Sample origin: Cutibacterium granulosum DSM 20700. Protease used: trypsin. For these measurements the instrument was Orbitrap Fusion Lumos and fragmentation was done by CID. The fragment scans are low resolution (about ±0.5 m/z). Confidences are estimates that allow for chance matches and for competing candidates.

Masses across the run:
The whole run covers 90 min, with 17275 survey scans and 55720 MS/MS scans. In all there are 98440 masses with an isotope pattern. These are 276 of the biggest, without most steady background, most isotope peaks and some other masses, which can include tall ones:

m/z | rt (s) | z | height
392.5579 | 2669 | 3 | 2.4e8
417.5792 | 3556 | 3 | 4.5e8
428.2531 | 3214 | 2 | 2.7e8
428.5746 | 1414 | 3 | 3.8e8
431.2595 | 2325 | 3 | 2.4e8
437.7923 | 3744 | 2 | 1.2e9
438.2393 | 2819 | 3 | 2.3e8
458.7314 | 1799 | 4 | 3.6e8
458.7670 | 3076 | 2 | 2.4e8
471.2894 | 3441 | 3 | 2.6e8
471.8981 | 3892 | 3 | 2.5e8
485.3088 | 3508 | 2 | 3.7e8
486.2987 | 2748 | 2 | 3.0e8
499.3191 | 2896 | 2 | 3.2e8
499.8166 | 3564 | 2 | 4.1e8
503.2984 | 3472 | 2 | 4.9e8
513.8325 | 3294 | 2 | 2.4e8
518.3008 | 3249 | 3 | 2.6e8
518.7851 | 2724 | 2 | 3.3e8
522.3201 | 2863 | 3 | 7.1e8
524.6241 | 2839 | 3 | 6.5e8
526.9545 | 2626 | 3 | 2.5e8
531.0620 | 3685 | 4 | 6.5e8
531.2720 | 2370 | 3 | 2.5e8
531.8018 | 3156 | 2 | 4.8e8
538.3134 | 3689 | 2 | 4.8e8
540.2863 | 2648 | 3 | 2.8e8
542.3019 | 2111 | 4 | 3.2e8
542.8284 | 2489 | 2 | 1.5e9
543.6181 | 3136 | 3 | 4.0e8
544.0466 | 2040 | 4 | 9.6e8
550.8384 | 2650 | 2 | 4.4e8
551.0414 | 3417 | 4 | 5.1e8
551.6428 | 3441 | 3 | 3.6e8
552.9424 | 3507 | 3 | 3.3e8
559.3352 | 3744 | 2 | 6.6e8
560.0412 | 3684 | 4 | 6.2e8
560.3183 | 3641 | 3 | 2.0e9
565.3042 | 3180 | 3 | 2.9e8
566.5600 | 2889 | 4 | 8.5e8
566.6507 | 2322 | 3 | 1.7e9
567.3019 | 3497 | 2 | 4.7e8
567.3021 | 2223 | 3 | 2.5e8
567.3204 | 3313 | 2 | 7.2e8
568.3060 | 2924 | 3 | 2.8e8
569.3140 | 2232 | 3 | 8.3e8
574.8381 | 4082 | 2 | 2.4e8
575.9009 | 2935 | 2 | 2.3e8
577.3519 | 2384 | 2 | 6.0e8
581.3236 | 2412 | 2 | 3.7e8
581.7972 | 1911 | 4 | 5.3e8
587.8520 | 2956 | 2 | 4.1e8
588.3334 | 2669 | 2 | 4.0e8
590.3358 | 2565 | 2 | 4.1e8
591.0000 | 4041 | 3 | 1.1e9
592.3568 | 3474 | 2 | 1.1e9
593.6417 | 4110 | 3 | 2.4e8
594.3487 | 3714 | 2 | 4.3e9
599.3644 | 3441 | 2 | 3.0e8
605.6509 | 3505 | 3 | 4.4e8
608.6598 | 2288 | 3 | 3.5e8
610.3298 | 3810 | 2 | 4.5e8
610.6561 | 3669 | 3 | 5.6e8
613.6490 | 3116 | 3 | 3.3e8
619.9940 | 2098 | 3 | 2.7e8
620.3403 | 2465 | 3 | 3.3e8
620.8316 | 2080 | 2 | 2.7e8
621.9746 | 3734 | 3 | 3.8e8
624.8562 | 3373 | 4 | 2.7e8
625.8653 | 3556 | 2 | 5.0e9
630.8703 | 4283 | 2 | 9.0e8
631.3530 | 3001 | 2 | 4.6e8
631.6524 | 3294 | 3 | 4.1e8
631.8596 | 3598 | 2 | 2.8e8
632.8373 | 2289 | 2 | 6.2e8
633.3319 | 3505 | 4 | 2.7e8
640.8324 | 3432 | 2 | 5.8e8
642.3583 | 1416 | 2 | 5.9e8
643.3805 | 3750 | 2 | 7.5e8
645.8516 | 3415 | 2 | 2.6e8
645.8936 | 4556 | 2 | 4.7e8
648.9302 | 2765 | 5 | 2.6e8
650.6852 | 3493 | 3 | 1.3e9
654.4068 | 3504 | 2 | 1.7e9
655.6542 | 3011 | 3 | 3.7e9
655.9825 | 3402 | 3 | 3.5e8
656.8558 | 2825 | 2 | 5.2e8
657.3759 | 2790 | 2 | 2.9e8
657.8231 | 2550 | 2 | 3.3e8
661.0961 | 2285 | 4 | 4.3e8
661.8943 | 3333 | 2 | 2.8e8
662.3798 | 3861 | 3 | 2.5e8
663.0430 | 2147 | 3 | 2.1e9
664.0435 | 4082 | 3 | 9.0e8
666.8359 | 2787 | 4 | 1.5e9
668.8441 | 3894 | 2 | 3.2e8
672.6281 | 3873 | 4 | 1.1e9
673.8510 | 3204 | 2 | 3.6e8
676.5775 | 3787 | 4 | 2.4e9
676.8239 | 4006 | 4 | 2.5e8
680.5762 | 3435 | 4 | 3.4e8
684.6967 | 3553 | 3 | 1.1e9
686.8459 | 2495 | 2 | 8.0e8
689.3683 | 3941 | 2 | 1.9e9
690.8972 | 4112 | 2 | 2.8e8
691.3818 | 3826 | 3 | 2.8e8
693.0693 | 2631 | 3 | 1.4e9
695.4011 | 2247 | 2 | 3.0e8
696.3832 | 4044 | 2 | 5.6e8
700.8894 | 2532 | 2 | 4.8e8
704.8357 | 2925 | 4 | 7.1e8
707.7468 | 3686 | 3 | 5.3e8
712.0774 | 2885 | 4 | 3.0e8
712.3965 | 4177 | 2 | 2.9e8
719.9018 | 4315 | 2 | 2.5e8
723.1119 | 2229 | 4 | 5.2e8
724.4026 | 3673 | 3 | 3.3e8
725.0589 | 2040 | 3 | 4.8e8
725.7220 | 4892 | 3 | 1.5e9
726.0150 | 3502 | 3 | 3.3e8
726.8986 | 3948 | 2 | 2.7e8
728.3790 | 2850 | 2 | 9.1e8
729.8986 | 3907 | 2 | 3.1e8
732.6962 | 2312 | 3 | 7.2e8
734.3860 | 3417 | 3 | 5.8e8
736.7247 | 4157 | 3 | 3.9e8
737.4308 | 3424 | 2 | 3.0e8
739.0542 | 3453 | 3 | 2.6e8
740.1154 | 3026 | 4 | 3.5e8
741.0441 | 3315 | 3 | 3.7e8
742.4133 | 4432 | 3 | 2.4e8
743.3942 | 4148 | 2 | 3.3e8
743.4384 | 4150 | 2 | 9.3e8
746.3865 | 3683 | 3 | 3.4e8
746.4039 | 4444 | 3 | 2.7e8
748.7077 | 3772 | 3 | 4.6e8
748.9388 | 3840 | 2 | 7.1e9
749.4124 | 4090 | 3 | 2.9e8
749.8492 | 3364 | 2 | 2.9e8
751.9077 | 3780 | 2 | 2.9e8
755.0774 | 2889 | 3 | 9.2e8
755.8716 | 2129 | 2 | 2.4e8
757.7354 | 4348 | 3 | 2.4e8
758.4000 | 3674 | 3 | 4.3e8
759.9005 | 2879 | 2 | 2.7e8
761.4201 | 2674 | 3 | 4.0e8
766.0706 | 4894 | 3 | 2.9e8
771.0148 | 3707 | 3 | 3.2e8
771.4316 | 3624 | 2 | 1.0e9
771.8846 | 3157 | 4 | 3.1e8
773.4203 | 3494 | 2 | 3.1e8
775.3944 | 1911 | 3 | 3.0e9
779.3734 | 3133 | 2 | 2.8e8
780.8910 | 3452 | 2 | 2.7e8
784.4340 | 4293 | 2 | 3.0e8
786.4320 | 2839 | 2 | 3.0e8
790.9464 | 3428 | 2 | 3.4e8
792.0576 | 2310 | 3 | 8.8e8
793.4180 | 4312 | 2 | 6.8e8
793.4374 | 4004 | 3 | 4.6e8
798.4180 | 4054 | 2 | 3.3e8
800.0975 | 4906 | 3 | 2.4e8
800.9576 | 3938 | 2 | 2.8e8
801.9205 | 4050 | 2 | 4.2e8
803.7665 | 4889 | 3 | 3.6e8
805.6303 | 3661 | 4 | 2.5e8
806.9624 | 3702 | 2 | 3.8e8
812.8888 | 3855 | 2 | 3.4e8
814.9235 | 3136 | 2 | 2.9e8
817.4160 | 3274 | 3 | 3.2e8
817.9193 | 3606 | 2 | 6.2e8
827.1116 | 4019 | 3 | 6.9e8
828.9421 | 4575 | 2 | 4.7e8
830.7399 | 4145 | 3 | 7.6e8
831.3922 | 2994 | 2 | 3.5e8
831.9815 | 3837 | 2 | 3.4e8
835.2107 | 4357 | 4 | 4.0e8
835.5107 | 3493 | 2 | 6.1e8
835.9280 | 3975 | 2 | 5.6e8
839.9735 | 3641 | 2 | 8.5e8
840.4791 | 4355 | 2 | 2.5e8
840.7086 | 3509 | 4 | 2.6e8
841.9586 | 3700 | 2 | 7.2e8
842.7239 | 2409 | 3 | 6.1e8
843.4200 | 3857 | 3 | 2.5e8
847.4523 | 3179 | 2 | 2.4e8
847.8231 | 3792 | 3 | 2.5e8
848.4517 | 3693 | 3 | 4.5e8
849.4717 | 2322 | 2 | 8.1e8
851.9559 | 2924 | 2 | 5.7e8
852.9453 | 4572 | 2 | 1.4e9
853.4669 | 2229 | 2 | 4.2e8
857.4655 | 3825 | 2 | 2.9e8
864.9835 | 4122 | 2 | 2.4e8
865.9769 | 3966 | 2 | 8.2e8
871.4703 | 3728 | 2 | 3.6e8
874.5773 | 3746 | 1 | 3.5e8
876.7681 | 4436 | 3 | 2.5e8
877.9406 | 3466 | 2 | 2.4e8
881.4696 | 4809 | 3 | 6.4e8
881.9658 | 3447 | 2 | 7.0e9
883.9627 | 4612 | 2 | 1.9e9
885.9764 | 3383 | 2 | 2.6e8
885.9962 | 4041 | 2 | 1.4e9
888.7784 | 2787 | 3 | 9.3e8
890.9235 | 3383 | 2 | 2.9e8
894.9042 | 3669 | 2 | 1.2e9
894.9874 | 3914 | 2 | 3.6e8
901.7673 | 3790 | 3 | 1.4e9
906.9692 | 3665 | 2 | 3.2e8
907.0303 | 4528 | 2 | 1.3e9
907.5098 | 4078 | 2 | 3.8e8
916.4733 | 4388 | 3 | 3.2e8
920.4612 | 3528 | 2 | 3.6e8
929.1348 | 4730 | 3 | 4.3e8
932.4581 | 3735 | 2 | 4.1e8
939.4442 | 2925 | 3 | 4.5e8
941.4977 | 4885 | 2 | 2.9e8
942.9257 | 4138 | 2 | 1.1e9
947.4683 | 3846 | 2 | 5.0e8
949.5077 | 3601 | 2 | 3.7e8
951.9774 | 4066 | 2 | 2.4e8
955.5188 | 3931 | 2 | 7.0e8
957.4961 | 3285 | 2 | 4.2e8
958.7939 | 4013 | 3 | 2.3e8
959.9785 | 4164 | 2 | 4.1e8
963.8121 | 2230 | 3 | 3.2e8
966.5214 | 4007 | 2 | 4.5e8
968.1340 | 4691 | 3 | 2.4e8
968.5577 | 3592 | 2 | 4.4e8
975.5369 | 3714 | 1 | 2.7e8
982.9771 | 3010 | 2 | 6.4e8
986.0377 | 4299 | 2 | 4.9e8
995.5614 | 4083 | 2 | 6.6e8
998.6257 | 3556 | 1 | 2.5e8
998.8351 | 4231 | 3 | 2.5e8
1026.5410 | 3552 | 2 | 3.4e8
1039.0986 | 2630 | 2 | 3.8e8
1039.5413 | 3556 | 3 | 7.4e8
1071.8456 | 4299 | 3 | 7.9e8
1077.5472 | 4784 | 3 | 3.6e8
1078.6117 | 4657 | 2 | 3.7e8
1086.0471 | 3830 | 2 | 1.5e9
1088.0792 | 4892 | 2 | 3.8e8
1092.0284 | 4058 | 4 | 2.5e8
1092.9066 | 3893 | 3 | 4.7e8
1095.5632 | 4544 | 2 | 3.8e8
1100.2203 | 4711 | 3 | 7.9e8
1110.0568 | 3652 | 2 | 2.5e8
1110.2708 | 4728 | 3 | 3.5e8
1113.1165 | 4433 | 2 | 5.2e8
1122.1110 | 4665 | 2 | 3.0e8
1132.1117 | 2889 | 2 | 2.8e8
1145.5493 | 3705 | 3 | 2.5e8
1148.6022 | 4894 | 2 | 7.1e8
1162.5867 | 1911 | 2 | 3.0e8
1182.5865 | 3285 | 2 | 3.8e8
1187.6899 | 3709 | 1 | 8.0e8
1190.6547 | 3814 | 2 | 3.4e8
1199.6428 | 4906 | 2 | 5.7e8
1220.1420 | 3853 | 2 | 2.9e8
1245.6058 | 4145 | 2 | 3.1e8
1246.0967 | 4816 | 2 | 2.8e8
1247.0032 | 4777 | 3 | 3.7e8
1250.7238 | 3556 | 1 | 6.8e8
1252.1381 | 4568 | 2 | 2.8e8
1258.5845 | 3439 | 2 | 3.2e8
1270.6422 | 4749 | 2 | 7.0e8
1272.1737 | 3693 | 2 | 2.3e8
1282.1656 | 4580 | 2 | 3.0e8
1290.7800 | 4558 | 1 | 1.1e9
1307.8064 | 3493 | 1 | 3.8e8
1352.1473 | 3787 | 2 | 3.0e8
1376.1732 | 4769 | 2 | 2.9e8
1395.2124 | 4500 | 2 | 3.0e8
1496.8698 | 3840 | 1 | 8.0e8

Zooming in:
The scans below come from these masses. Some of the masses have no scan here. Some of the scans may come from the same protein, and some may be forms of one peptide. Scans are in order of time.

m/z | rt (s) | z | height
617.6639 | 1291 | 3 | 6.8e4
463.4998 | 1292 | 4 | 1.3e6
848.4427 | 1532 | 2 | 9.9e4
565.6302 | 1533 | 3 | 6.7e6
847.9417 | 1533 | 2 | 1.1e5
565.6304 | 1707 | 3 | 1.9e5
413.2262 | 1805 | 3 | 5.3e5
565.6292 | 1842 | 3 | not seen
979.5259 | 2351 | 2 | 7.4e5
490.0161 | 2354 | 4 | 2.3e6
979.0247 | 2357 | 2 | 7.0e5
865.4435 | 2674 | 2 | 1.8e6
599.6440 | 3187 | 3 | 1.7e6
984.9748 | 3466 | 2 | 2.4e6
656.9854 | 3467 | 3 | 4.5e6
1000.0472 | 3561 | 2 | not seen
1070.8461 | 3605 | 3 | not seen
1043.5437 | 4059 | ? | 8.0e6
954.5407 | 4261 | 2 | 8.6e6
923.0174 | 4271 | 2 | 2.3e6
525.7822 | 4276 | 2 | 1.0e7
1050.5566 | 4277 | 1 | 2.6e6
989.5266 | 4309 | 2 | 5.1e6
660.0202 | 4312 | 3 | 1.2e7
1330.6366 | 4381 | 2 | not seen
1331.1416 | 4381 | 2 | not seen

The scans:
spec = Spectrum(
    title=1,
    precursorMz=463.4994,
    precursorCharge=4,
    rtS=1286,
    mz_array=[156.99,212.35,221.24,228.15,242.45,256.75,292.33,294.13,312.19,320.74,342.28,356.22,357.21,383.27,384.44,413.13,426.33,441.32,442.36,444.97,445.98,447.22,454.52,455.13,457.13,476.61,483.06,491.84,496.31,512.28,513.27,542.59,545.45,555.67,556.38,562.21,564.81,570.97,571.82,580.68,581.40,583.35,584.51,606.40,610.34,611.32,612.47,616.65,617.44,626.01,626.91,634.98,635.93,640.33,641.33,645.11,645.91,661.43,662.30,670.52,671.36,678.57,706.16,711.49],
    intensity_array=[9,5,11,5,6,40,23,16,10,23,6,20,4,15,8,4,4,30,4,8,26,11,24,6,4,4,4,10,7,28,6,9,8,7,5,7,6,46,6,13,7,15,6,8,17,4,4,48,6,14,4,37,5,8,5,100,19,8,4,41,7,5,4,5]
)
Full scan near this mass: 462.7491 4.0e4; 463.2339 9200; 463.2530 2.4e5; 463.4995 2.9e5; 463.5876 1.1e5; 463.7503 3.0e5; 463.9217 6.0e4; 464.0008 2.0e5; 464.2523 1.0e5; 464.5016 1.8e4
Peak assignments:
312.19  y2 +HR
383.27  y3 +A
496.31  y4 +L
610.34  y5 +N
491.84  y9^2
542.59  y10^2 +T
570.97  y11^2 +G
606.40  y12^2 +A
634.98  y13^2 +G
670.52  y14^2 +A
294.13  b2 +RH
221.24  b3^2 +F
512.28  b4 +A
256.75  b4^2
583.35  b5 +A
292.33  b5^2
640.33  b6 +G
320.74  b6^2
711.49  b7 +A
564.81  b12^2
626.01  y13-18^2
441.32  b3 or y8^2
513.27  b4 iso1
584.51  b5 iso1
611.32  y5 iso1
Candidate: RHFAAGAGTTGTINLAHR
Posterior probability: 99%
Alternative assignments: none in contention

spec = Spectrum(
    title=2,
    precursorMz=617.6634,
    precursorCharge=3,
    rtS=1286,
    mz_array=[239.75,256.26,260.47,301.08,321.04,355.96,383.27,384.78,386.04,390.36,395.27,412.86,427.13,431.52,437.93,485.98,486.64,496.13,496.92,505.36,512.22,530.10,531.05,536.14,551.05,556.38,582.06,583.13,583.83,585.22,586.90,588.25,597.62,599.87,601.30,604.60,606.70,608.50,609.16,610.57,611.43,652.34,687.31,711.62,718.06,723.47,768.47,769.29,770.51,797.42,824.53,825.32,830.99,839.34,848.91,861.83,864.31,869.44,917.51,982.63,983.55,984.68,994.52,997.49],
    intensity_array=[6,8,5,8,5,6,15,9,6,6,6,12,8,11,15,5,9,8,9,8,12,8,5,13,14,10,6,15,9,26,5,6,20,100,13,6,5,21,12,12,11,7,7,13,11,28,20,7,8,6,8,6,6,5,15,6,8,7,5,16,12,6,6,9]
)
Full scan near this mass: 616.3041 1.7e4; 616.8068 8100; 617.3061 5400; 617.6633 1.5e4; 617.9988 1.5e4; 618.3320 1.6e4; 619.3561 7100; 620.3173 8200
Same neutral mass as scan 1, at another charge and at about the same time. Recurring here: scan 1's b4, b7, y3, y4 and y5.
Peak assignments:
383.27  y3 +AHR
496.13  y4 +L
610.57  y5 +N
723.47  y6 +I
824.53  y7 +T
412.86  y7^2
982.63  y9 +TG
512.22  b4
711.62  b7 +AGA
768.47  b8 +G
384.78  b8^2
869.44  b9 +T
485.98  b10^2 +T
597.62  y12-18^2
505.36  b11-18^2
770.51  b16^2 or y16-18^2
769.29  b8 iso1
983.55  y9 iso1
Candidate: RHFAAGAGTTGTINLAHR
Posterior probability: 99%
Alternative assignments: none in contention

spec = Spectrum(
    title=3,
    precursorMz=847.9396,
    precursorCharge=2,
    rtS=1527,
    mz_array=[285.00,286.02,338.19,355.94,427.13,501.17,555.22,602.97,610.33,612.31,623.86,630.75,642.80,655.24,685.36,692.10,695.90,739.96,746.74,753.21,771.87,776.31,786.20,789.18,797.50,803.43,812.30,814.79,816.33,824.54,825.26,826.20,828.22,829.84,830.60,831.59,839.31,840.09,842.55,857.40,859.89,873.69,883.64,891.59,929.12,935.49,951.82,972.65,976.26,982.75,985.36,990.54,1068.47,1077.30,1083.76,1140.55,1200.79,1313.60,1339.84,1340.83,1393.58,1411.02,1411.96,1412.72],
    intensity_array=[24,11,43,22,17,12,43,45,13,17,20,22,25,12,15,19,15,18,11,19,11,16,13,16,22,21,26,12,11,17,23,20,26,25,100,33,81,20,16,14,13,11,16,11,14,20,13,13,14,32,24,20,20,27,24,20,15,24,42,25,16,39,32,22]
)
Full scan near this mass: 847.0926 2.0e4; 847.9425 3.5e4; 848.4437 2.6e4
Relative to scan 2, this peptide measures about 156.10 Da lighter. The peaks in common include that scan's y5, y7 and y9. Shifted by that mass: scan 2's b7 to 555.22 (b6 here), b8 to 612.31 (b7 here).
Peak assignments:
610.33  y5
824.54  y7 +TI
982.75  y9 +TG
1083.76  y10 +T
1140.55  y11 +G
1339.84  y14 +AGA
1411.02  y15 +A
285.00  b2 +HF
427.13  b4 +AA
555.22  b6 +GA
612.31  b7 +G
972.65  b11
338.19  b3-18
839.31  prec-18^2
1340.83  y14 iso1
1411.96  y15 iso1
Candidate: HFAAGAGTTGTINLAHR
Posterior probability: 99%
Alternative assignments: none in contention

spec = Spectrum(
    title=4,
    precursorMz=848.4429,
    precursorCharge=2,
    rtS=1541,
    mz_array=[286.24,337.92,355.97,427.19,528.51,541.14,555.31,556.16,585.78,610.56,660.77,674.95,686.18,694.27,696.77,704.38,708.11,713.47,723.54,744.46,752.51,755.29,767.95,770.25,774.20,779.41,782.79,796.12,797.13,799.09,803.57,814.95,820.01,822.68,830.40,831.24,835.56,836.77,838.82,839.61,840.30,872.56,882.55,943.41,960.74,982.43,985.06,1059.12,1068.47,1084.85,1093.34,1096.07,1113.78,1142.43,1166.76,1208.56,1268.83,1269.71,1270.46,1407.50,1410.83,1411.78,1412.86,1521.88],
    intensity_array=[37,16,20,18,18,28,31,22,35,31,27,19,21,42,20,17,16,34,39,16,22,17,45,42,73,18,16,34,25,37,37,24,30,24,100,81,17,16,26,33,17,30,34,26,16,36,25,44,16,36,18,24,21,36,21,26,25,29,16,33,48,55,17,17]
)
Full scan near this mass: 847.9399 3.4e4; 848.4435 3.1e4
Peak assignments:
610.56  y5
723.54  y6 +I
1268.83  y13
1410.83  y15 +AA
779.41  y16^2 +F
427.19  b4
555.31  b6 +GA
713.47  b8 +GT
838.82  prec-18^2
Candidate: HFAAGAGTTGTINLAHR selected as M+1
Posterior probability: 99%
Alternative assignments: none in contention

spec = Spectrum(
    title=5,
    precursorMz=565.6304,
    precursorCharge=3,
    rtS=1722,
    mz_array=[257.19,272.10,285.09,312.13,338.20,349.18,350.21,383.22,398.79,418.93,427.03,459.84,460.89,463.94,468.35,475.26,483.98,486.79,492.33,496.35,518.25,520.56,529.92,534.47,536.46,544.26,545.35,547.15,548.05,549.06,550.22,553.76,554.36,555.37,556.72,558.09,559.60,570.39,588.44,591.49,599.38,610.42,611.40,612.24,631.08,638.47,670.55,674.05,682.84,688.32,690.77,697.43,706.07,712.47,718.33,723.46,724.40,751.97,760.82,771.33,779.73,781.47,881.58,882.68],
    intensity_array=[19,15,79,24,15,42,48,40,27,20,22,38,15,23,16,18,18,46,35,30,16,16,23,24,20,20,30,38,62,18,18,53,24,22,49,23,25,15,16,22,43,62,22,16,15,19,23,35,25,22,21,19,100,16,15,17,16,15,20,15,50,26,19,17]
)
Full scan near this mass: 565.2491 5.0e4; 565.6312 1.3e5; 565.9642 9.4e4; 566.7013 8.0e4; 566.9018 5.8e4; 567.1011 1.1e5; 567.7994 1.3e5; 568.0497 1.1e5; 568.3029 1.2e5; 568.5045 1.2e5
Relative to scan 2, the neutral mass is about 156.10 Da lighter. The peaks in common include scan 2's y3, y4, y5 and y6.
Peak assignments:
312.13  y2 +HR
383.22  y3 +A
496.35  y4 +L
610.42  y5 +N
723.46  y6 +I
881.58  y8 +GT
670.55  y14^2
706.07  y15^2 +A
779.73  y16^2 +F
285.09  b2 +HF
486.79  b11^2
760.82  b16^2
338.20  b3-18
257.19  a2
611.40  y5 iso1
Candidate: HFAAGAGTTGTINLAHR
Posterior probability: 99%
Alternative assignments: none in contention

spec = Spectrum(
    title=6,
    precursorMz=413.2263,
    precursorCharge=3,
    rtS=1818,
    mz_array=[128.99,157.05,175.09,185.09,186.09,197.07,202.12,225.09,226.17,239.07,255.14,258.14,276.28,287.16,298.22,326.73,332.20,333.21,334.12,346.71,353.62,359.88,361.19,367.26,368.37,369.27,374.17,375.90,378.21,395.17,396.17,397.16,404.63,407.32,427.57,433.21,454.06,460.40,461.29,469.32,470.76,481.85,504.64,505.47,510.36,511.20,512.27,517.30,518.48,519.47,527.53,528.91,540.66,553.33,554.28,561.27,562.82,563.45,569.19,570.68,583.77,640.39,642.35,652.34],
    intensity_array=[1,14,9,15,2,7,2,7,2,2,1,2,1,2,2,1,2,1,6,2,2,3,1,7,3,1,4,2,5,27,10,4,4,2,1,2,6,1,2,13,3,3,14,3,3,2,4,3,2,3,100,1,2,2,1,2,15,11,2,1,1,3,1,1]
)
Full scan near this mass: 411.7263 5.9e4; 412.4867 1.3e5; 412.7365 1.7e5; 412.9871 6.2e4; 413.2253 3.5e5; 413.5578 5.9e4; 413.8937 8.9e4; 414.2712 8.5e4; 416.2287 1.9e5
Peak assignments:
175.09  y1 +R
353.62  y5^2
527.53  y8^2 +FLS
562.82  y9^2 +A
185.09  b2 +IA
157.05  a2 or y1-18
395.17  b7-18^2 or b7-17^2
Candidate: IAFLSHHAWR
Posterior probability: 95%
Alternative assignments: none in contention

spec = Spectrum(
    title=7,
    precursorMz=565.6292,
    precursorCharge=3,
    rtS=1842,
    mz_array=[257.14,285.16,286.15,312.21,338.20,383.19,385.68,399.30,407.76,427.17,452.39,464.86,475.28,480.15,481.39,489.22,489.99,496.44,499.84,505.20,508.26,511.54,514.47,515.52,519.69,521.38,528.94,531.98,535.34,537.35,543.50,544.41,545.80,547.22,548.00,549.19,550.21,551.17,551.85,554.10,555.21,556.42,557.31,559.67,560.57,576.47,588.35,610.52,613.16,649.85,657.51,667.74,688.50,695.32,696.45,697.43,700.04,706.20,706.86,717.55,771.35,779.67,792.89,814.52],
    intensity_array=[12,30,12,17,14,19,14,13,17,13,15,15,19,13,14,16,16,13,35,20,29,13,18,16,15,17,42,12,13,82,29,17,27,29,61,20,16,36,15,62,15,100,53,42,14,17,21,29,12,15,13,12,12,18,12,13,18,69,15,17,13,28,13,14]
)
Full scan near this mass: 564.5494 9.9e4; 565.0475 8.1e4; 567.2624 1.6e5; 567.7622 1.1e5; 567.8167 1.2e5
The same neutral mass as scan 3, at another charge, but 5 min later. Recurring here: scan 3's b2, b4 and y5.
Peak assignments:
312.21  y2 +HR
383.19  y3 +A
496.44  y4 +L
610.52  y5 +N
706.20  y15^2
779.67  y16^2 +F
285.16  b2 +HF
427.17  b4 +AA
814.52  b9
407.76  b9^2
543.50  b12^2 +GTI
338.20  b3-18
537.35  b6-18
257.14  a2
559.67  prec-18^3
Candidate: HFAAGAGTTGTINLAHR
Posterior probability: 99%
Alternative assignments: none in contention

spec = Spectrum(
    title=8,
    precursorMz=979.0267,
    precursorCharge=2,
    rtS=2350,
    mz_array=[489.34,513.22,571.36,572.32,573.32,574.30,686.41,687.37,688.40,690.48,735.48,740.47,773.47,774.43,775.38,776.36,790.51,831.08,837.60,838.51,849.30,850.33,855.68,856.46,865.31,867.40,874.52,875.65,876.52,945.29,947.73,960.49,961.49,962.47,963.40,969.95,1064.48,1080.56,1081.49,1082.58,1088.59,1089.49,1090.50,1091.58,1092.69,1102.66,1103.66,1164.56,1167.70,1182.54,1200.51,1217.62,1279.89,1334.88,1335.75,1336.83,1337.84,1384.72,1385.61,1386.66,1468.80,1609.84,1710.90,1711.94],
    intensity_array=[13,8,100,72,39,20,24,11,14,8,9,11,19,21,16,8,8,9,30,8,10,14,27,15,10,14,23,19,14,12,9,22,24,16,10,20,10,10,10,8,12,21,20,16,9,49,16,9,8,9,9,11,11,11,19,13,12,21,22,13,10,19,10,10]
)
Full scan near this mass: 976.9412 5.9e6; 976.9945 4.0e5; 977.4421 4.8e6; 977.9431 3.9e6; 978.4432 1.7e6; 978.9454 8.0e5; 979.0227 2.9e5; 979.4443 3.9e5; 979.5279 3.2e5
Peak assignments:
489.34  y4
790.51  y6 +WD
1102.66  y9 +PSQ
1217.62  y10 +D
513.22  b5
740.47  b7 +VK
855.68  b8 +D
1167.70  b11 +PSQ
1468.80  b13 +WD
773.47  y6-17
1200.51  y10-17
1335.75  b12-18
969.95  prec-18^2
1103.66  y9 iso1
1336.83  b12-18 iso1
Candidate: VKGLDVKDPSQWDTIQK
Posterior probability: 90%
Alternative assignments: none in contention

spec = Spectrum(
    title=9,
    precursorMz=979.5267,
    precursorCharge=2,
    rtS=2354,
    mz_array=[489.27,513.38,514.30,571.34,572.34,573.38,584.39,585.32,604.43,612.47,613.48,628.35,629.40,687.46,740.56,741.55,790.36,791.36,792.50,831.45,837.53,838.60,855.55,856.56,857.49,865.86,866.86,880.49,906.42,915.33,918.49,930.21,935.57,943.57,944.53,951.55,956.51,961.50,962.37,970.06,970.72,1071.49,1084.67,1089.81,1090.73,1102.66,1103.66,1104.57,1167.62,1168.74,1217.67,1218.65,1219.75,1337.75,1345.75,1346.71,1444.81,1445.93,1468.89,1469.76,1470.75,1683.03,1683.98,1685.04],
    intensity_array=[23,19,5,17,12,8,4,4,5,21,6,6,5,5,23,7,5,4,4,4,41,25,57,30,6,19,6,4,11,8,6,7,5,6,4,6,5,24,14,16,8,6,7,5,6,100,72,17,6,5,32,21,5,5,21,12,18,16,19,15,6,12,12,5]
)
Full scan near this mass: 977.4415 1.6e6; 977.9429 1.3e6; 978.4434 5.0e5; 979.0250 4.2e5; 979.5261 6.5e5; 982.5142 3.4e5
Peak assignments:
489.27  y4
604.43  y5 +D
790.36  y6 +W
918.49  y7 +Q
1102.66  y9 +PS
1217.67  y10 +D
1345.75  y11 +K
1444.81  y12 +V
865.86  y15^2 +GLD
513.38  b5
612.47  b6 +V
740.56  b7 +K
855.55  b8 +D
1167.62  b11 +PSQ
1468.89  b13 +WD
1683.03  b15 +TI
1084.67  y9-18
935.57  b9-17
970.06  prec-18^2
514.30  b5 iso1
613.48  b6 iso1
741.55  b7 iso1
856.56  b8 iso1
1103.66  y9 iso1
1168.74  b11 iso1
1218.65  y10 iso1
1346.71  y11 iso1
1445.93  y12 iso1
1469.76  b13 iso1
1683.98  b15 iso1
Candidate: VKGLDVKDPSQWDTIQK selected as M+1
Posterior probability: 99%
Alternative assignments: none in contention

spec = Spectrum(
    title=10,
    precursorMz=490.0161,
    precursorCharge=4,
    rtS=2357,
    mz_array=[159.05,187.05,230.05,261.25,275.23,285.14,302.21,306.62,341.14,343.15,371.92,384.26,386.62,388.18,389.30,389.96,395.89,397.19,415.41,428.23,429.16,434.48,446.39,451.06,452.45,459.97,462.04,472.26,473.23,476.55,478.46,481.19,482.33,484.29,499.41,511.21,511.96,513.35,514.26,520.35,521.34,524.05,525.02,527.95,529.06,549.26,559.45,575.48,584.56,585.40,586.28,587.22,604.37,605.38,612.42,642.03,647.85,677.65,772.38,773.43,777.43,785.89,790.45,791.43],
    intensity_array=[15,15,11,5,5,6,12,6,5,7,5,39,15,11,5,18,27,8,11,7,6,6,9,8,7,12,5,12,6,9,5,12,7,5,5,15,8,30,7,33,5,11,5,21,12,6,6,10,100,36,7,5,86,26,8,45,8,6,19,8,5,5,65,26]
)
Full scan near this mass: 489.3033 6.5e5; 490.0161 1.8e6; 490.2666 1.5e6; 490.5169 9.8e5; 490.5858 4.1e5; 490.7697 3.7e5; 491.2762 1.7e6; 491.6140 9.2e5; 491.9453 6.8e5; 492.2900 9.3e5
Peak assignments:
275.23  y2 +QK
388.18  y3 +I
604.37  y5 +DT
790.45  y6 +W
395.89  y6^2
459.97  y7^2 +Q
285.14  b3 +VKG
513.35  b5 +LD
612.42  b6 +V
520.35  b10^2
584.56  b11^2 +Q
472.26  y4-17
575.48  b11-18^2
159.05  immonium W
514.26  b5 iso1
605.38  y5 iso1
791.43  y6 iso1
Candidate: VKGLDVKDPSQWDTIQK
Posterior probability: 99%
Alternative assignments: none in contention

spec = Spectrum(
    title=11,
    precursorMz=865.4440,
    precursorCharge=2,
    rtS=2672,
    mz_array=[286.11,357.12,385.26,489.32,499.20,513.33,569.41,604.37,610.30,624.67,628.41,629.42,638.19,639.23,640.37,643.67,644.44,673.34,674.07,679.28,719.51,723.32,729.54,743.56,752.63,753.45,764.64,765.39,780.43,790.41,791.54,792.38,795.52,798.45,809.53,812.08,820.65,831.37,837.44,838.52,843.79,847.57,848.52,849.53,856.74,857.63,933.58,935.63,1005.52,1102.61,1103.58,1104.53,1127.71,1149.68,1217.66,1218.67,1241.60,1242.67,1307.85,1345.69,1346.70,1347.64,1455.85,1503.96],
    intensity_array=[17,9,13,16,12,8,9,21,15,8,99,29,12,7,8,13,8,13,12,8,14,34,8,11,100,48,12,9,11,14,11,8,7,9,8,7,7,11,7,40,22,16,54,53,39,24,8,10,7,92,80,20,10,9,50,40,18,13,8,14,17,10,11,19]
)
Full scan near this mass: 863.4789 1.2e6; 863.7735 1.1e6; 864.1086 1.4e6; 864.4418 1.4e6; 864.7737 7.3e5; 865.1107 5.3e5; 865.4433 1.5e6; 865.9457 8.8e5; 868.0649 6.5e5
Relative to scan 10, the neutral mass is about 227.16 Da lighter. Recurring here: that scan's y5 and y6. Shifted by that mass: that scan's b5 to 286.11 (b3 here), b6 to 385.26 (b4 here).
Peak assignments:
489.32  y4
604.37  y5 +D
790.41  y6 +W
1005.52  y8 +SQ
1102.61  y9 +P
1217.66  y10 +D
1345.69  y11 +K
673.34  y11^2
723.32  y12^2 +V
780.43  y13^2 +D
286.11  b3 +GLD
385.26  b4 +V
513.33  b5 +K
628.41  b6 +D
1241.60  b11
1455.85  b13 +TI
610.30  b6-18
795.52  b8-17
856.74  prec-18^2
629.42  b6 iso1
1103.58  y9 iso1
1218.67  y10 iso1
1242.67  b11 iso1
Candidate: GLDVKDPSQWDTIQK
Posterior probability: 99%
Alternative assignments: none in contention

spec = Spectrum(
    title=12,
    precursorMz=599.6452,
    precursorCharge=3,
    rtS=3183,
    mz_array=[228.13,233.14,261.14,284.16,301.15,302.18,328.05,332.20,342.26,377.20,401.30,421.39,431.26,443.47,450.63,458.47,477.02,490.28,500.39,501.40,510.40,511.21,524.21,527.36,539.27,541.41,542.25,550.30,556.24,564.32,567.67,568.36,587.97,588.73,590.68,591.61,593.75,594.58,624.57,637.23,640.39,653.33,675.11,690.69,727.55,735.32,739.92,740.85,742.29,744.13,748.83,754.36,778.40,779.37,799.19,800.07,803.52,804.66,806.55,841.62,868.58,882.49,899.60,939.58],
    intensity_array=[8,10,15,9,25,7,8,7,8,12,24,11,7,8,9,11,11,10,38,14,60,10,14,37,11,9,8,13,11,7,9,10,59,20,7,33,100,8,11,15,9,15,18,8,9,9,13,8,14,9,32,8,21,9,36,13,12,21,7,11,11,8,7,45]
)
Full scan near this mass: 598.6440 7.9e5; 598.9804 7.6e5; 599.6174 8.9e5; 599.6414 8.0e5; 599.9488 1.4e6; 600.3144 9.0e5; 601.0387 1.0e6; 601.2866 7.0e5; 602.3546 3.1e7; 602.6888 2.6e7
Peak assignments:
458.47  y4
510.40  y9^2
567.67  y10^2 +D
624.57  y11^2 +L
675.11  y12^2 +T
748.83  y13^2 +F
799.19  y14^2 +T
550.30  b5
778.40  b7 +LD
284.16  b3-18
431.26  b4-18
593.75  prec-18^3
779.37  b7 iso1
Candidate: VTTFTLDPPHDDIGLR
Posterior probability: 90%
Alternative assignments: none in contention

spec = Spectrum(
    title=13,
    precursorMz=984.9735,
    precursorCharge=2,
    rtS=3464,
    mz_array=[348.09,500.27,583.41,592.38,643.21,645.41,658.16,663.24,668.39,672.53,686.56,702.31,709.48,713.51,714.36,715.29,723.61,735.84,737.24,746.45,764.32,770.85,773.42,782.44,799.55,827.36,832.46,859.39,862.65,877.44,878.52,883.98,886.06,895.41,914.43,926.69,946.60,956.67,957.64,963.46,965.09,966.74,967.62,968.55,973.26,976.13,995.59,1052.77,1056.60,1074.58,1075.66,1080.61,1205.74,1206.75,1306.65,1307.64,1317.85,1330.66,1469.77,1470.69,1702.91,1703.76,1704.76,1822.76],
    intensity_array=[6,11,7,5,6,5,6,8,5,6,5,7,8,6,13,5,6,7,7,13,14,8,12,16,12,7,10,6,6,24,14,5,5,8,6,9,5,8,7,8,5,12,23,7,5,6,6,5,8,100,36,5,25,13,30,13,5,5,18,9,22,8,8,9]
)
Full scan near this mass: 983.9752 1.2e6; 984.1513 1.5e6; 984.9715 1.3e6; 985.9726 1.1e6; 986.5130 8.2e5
Peak assignments:
702.31  y6
773.42  y7 +A
1074.58  y10 +PGF
1205.74  y11 +M
1306.65  y12 +T
770.85  y14^2 +AY
827.36  y15^2 +L
883.98  y16^2 +I
663.24  b6
764.32  b7 +T
895.41  b8 +M
1822.76  b17
583.41  y5-18
1056.60  y10-18
645.41  b6-18
746.45  b7-18
877.44  b8-18
500.27  y4 or b5
1469.77  b14 or y13
976.13  prec-18^2
878.52  b8-18 iso1
1075.66  y10 iso1
1206.75  y11 iso1
1307.64  y12 iso1
Candidate: SDILAYTMPGFATTDHTK
Posterior probability: 99%
Alternative assignments: none in contention

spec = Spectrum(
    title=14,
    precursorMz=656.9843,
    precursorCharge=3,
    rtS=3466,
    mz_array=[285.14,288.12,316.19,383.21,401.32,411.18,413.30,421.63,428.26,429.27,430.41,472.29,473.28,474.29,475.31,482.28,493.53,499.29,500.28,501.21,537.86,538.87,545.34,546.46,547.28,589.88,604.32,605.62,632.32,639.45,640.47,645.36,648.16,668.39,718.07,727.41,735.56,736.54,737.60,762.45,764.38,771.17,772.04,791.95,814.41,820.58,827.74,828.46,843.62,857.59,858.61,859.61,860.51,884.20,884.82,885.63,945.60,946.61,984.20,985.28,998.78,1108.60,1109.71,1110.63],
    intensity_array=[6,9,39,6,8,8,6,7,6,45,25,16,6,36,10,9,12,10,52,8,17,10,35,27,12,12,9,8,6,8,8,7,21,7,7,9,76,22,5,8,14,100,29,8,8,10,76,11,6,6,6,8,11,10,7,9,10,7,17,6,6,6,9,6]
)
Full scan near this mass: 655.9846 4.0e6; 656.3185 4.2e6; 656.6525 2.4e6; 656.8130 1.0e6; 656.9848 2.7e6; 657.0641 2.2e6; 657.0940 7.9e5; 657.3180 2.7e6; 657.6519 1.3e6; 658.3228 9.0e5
Same neutral mass as scan 13, in a different charge state and at about the same time. Shared peaks include that scan's b7, y14^2, y15^2 and y16^2.
Peak assignments:
537.86  y10^2
771.17  y14^2
827.74  y15^2 +L
884.20  y16^2 +I
316.19  b3 +SDI
429.27  b4 +L
764.38  b7 +AYT
411.18  b4-18
288.12  a3
472.29  a5
482.28  b5-18 or y4-18
500.28  y4 or b5
589.88  b11-18^2 or y16^3
735.56  y13^2 or b14^2
Candidate: SDILAYTMPGFATTDHTK
Posterior probability: 90%
Alternative assignments: none in contention

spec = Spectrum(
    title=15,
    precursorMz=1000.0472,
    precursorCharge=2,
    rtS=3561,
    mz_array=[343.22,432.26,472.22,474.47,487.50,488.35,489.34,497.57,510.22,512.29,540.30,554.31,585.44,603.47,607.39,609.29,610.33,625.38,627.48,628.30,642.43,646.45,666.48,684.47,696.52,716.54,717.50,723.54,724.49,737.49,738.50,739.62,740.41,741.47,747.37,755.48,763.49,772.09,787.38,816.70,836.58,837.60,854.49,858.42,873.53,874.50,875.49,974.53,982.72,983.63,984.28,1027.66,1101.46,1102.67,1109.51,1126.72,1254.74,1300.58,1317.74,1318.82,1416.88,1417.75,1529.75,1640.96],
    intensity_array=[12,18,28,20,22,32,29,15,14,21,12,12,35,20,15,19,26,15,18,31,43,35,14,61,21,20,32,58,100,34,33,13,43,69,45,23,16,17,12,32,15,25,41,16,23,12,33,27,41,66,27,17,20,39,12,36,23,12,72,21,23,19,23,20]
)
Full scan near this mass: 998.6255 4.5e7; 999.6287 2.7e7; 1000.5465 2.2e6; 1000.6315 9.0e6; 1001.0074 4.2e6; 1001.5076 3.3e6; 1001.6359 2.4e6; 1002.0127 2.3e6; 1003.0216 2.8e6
Peak assignments:
432.26  y4
642.43  y6 +PI
873.53  y9 +SGS
1126.72  b12
625.38  y6-17
554.31  b7-18
1109.51  b12-17
874.50  y9 iso1
Candidate: AALAGSTVEVNLSGSPITVGR
Posterior probability: 50%
Alternative assignments: none of these (confidence 50%)

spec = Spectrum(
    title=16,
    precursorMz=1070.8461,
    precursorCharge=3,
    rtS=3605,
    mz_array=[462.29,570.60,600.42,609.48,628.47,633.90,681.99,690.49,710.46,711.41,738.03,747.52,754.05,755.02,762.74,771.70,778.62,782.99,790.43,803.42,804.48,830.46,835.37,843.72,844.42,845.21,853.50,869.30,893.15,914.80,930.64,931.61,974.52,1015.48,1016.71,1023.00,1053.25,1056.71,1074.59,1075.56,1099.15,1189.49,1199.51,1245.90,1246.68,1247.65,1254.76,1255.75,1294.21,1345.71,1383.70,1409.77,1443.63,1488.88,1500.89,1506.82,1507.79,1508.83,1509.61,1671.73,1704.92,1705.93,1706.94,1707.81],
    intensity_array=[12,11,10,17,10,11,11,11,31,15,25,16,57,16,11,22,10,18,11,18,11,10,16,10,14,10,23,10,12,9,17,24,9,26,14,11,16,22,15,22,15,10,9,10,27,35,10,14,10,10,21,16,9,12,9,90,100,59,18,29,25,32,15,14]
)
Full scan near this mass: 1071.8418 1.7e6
Peak assignments:
462.29  y4
609.48  y5 +F
710.46  y6 +T
930.64  y8 +GY
1074.59  y10 +GS
1246.68  y12 +GD
1409.77  y13 +Y
1506.82  y14 +P
754.05  y14^2
914.80  y17^2 +GTY
803.42  y23^3
1255.75  b12
628.47  b12^2
1383.70  b13 +K
771.70  b15^2 +GT
1704.92  b16 +Y
762.74  b15-18^2
711.41  y6 iso1
1507.79  y14 iso1
1705.93  b16 iso1
Candidate: IVLPEHN[Deamidated]PDPAAKGTYPYGDGSGYTFSLSR
Posterior probability: 30%
Alternative assignments: none of these (confidence 70%)

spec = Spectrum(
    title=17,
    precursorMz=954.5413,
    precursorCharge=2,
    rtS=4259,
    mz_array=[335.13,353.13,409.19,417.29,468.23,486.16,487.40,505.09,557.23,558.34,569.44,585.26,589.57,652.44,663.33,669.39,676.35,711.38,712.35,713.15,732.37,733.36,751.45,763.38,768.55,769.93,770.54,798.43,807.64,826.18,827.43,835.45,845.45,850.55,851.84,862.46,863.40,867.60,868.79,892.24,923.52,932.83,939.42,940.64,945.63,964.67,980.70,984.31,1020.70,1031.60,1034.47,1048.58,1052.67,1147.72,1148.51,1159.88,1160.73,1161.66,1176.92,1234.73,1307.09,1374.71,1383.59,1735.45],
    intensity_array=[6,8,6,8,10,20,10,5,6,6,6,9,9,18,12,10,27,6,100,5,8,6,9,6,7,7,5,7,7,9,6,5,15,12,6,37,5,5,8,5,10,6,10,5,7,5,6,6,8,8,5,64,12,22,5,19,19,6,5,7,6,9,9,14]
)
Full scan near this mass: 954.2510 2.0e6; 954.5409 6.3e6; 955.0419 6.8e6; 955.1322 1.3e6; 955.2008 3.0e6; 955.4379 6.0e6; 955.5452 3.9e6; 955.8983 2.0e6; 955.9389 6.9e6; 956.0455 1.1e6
Peak assignments:
669.39  y6
768.55  y7 +V
867.60  y8 +V
980.70  y9 +I
1176.92  y11 +PV
712.35  y13^2 +VF
486.16  b5
585.26  b6 +V
732.37  b7 +F
652.44  y6-17
751.45  y7-17
850.55  y8-17
353.13  b4-18
468.23  b5-18
557.23  a6
945.63  prec-18^2
Candidate: [Gln->pyro-Glu]-QASTDVFPVIVVGAPLRR
Posterior probability: 99%
Alternative assignments: none in contention

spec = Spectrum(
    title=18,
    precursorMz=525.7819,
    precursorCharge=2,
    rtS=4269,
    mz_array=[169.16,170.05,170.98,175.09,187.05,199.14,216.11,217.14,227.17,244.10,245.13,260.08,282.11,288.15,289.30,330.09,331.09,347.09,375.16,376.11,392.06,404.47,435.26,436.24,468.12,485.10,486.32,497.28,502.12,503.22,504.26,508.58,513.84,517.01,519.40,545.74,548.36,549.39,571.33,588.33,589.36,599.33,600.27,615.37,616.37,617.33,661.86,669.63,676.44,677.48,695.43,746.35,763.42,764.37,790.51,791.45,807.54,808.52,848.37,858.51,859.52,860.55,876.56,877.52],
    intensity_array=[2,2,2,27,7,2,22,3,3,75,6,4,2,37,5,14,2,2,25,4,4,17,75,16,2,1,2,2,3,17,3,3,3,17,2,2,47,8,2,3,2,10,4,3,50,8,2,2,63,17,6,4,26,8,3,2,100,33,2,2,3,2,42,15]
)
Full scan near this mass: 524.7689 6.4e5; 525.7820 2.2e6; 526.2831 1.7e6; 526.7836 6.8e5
Peak assignments:
175.09  y1 +R
288.15  y2 +L
435.26  y3 +F
548.36  y4 +L
676.44  y5 +Q
807.54  y6 +M
404.47  y6^2
497.28  y7^2 +W
244.10  b2 +GW
375.16  b3 +M
503.22  b4 +Q
616.37  b5 +L
763.42  b6 +F
876.56  b7 +L
790.51  y6-17
599.33  b5-17
746.35  b6-17
858.51  b7-18
859.52  b7-17
216.11  a2
347.09  a3
588.33  a5
517.01  prec-18^2
376.11  b3 iso1
436.24  y3 iso1
504.26  b4 iso1
549.39  y4 iso1
600.27  b5-17 iso1
617.33  b5 iso1
677.48  y5 iso1
764.37  b6 iso1
791.45  y6-17 iso1
808.52  y6 iso1
877.52  b7 iso1
Candidate: GWMQLFLR
Posterior probability: 99%
Alternative assignments: none in contention

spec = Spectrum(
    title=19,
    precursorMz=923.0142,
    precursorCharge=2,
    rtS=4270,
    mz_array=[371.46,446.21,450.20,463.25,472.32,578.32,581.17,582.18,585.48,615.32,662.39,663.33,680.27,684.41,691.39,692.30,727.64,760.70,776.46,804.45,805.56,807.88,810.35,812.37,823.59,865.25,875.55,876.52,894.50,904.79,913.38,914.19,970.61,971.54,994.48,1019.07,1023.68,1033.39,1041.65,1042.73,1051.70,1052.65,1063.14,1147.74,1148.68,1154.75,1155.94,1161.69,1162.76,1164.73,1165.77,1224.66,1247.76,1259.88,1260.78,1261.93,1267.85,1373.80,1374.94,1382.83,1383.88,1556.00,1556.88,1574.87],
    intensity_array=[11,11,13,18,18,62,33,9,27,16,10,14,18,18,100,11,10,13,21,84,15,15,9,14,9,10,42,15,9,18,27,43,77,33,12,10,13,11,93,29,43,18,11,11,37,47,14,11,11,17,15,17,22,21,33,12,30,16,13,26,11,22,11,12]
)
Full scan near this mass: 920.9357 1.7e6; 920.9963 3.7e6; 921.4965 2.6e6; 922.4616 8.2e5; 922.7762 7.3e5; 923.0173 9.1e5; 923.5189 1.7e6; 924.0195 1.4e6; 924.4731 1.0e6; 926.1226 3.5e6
Peak assignments:
472.32  y4
585.48  y5 +I
684.41  y6 +V
970.61  y9 +GTQ
1041.65  y10 +A
1154.75  y11 +I
1267.85  y12 +L
1382.83  y13 +D
760.70  y14^2 +H
463.25  b4
578.32  b5 +D
691.39  b6 +L
804.45  b7 +I
875.55  b8 +A
1161.69  b11 +GTQ
1260.78  b12 +V
1373.80  b13 +I
1023.68  y10-18
446.21  b4-17
663.33  a6
776.46  a7
914.19  prec-18^2
692.30  b6 iso1
805.56  b7 iso1
876.52  b8 iso1
971.54  y9 iso1
1042.73  y10 iso1
1155.94  y11 iso1
1162.76  b11 iso1
1261.93  b12 iso1
1374.94  b13 iso1
1383.88  y13 iso1
Candidate: [Gln->pyro-Glu]-QTLHDLIAGTQVITVPR
Posterior probability: 99%
Alternative assignments: none in contention

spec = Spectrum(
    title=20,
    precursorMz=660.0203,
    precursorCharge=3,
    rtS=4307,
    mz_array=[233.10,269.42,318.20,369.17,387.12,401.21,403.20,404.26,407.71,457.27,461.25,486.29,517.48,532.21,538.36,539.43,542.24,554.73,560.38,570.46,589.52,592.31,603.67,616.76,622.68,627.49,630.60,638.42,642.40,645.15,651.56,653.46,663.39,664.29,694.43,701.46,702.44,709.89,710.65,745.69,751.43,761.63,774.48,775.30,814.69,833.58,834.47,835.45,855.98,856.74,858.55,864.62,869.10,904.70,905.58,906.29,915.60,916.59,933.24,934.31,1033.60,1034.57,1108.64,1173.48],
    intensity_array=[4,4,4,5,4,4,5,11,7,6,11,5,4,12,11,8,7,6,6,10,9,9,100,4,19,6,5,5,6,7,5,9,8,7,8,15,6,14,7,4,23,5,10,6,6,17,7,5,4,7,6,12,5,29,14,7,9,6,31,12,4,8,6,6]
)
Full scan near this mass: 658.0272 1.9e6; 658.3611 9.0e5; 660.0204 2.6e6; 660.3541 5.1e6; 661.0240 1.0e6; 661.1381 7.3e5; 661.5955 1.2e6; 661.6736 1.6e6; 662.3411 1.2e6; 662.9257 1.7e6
Peak assignments:
538.36  y4
701.46  y5 +Y
814.69  y6 +L
915.60  y7 +T
589.52  y9^2 +DF
653.46  y10^2 +Q
709.89  y11^2 +L
774.48  y12^2 +E
855.98  y13^2 +Y
904.70  y14^2 +P
603.67  y14^3
933.24  y15^2 +G
622.68  y15^3
560.38  b5
542.24  b5-18
702.44  y5 iso1
Candidate: IGPYELQDFTLYHLLR
Posterior probability: 99%
Alternative assignments: none in contention

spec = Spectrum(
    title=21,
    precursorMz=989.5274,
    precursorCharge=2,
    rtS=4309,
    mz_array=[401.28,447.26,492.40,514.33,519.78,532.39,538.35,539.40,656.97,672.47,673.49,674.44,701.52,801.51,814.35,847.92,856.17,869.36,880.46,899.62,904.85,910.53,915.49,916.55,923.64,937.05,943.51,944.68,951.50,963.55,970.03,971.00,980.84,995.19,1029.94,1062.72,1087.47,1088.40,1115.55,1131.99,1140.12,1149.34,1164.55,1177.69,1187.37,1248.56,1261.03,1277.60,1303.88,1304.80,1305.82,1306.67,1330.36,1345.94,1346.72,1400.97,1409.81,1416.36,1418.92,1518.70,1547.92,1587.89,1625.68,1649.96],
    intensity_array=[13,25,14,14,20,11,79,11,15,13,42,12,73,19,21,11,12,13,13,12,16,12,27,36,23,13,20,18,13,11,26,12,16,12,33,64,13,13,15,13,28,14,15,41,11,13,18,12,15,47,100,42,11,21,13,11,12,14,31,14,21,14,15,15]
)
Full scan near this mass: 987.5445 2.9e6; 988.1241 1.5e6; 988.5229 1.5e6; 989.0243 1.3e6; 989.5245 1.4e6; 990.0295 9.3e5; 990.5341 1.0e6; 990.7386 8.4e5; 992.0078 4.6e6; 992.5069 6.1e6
The same neutral mass as scan 20, at another charge and at about the same time. Shared peaks include that scan's y4, y5, y7, y13^2 and y14^2.
Peak assignments:
401.28  y3 +LLR
538.35  y4 +H
701.52  y5 +Y
915.49  y7 +TL
1062.72  y8 +F
1177.69  y9 +D
1305.82  y10 +Q
1418.92  y11 +L
1547.92  y12 +E
856.17  y13^2 +Y
904.85  y14^2 +P
673.49  b6
801.51  b7 +Q
916.55  b8 +D
1164.55  b10 +FT
1277.60  b11 +L
532.39  a5
980.84  prec-18^2
539.40  y4 iso1
674.44  b6 iso1
1306.67  y10 iso1
Candidate: IGPYELQDFTLYHLLR
Posterior probability: 99%
Alternative assignments: none in contention

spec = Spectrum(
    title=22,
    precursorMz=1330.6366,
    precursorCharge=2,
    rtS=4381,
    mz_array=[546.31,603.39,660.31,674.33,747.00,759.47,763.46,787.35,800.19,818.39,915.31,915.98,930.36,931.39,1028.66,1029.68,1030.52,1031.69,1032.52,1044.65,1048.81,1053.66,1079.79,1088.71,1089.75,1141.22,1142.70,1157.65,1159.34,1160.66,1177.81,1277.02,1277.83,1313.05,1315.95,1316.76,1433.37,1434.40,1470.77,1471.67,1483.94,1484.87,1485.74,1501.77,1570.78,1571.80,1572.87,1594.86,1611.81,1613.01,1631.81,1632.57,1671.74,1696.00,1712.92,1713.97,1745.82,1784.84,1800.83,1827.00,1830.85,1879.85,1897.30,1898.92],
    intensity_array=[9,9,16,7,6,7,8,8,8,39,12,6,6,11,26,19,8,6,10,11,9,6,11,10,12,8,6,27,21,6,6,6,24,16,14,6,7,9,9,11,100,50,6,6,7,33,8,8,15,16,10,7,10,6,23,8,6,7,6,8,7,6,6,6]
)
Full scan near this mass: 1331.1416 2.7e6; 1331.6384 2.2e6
Peak assignments:
546.31  y4
603.39  y5 +G
674.33  y6 +A
787.35  y7 +L
915.31  y8 +Q
1044.65  y9 +E
1157.65  y10 +L
1315.95  y12 +GT
1483.94  y14 +PA
1611.81  y15 +Q
1712.92  y16 +T
1745.82  b17
1594.86  y15-17
1696.00  y16-17
818.39  b8-17
930.36  b9-18
931.39  b9-17
1032.52  b10-17
1160.66  b11-17
1316.76  y12 iso1
1484.87  y14 iso1
1713.97  y16 iso1
Candidate: QGSFDDNALTQPAGTLEQLAGGQWR
Posterior probability: 99%
Alternative assignments: none in contention

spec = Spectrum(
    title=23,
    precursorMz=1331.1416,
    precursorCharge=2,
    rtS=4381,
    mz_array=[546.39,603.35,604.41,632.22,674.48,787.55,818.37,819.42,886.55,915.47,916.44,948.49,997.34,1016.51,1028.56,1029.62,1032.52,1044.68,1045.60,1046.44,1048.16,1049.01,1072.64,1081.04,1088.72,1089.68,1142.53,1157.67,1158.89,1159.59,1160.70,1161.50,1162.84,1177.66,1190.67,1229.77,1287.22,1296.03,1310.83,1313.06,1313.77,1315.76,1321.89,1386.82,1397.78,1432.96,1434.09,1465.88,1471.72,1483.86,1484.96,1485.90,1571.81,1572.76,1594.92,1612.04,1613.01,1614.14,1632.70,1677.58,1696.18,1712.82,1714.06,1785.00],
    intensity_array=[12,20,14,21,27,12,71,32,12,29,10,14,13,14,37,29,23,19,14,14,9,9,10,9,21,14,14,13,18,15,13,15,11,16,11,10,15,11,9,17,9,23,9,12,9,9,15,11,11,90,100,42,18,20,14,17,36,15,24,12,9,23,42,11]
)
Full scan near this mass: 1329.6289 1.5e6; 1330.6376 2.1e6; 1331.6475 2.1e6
Peak assignments:
546.39  y4
603.35  y5 +G
674.48  y6 +A
787.55  y7 +L
915.47  y8 +Q
1044.68  y9 +E
1157.67  y10 +L
1315.76  y12 +GT
1386.82  y13 +A
1483.86  y14 +P
1612.04  y15 +Q
1712.82  y16 +T
948.49  b9
1177.66  b11 +TQ
1465.88  y14-18
1594.92  y15-17
632.22  b6-18
818.37  b8-17
1032.52  b10-17
1159.59  b11-18
1321.89  prec-18^2
819.42  b8-17 iso1
916.44  y8 iso1
1045.60  y9 iso1
1484.96  y14 iso1
Candidate: QGSFDDNALTQPAGTLEQLAGGQWR selected as M+1
Posterior probability: 99%
Alternative assignments: none in contention

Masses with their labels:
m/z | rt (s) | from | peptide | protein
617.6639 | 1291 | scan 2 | RHFAAGAGTTGTINLAHR | nadE
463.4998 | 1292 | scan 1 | RHFAAGAGTTGTINLAHR | nadE
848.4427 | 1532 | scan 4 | HFAAGAGTTGTINLAHR selected as M+1 | nadE
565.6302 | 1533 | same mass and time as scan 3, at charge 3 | HFAAGAGTTGTINLAHR | nadE
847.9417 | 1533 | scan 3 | HFAAGAGTTGTINLAHR | nadE
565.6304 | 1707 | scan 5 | HFAAGAGTTGTINLAHR | nadE
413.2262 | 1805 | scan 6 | IAFLSHHAWR | nadE
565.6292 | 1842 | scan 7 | HFAAGAGTTGTINLAHR | nadE
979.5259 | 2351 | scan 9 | VKGLDVKDPSQWDTIQK selected as M+1 | Surface-anchored fimbrial subunit (U1EXK3)
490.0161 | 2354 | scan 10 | VKGLDVKDPSQWDTIQK | Surface-anchored fimbrial subunit (U1EXK3)
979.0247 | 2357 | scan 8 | VKGLDVKDPSQWDTIQK | Surface-anchored fimbrial subunit (U1EXK3)
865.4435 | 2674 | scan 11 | GLDVKDPSQWDTIQK | Surface-anchored fimbrial subunit (U1EXK3)
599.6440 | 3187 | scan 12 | VTTFTLDPPHDDIGLR | nadE
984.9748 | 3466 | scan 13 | SDILAYTMPGFATTDHTK | nadE
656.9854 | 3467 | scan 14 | SDILAYTMPGFATTDHTK | nadE
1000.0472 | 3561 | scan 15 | AALAGSTVEVNLSGSPITVGR (only a guess) | nadE, if the peptide is right
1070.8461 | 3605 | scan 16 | IVLPEHN[Deamidated]PDPAAKGTYPYGDGSGYTFSLSR (only a guess) | Surface-anchored fimbrial subunit (U1EXK3), if the peptide is right
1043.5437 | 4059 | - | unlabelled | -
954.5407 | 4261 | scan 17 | [Gln->pyro-Glu]-QASTDVFPVIVVGAPLRR | nadE
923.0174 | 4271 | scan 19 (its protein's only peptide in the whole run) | [Gln->pyro-Glu]-QTLHDLIAGTQVITVPR | RDD family protein (U1GCN6) (rests on one peptide)
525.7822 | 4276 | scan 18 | GWMQLFLR | nadE
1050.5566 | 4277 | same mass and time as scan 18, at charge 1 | GWMQLFLR | nadE
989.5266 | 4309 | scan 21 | IGPYELQDFTLYHLLR | nadE
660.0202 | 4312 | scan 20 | IGPYELQDFTLYHLLR | nadE
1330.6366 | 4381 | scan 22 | QGSFDDNALTQPAGTLEQLAGGQWR | nadE
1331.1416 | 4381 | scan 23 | QGSFDDNALTQPAGTLEQLAGGQWR selected as M+1 | nadE

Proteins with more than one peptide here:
- Scans 1, 2, 3, 4, 5, 6, 7, 12, 13, 14, 17, 18, 20, 21, 22 and 23: 9 peptides of Glutamine-dependent NAD(+) synthetase (nadE, A0A9X5LTA4). These scans cover residues 84-101, 136-153, 346-386, 458-475, 628-643, 651-660 and 686-693 of its 744 residues. Scan 15 may belong here too.
- Scans 8, 9, 10 and 11: 2 peptides of Surface-anchored fimbrial subunit (H641_05828, U1EXK3). These scans cover residues 82-98 of its 248 residues. Scan 16 may belong here too.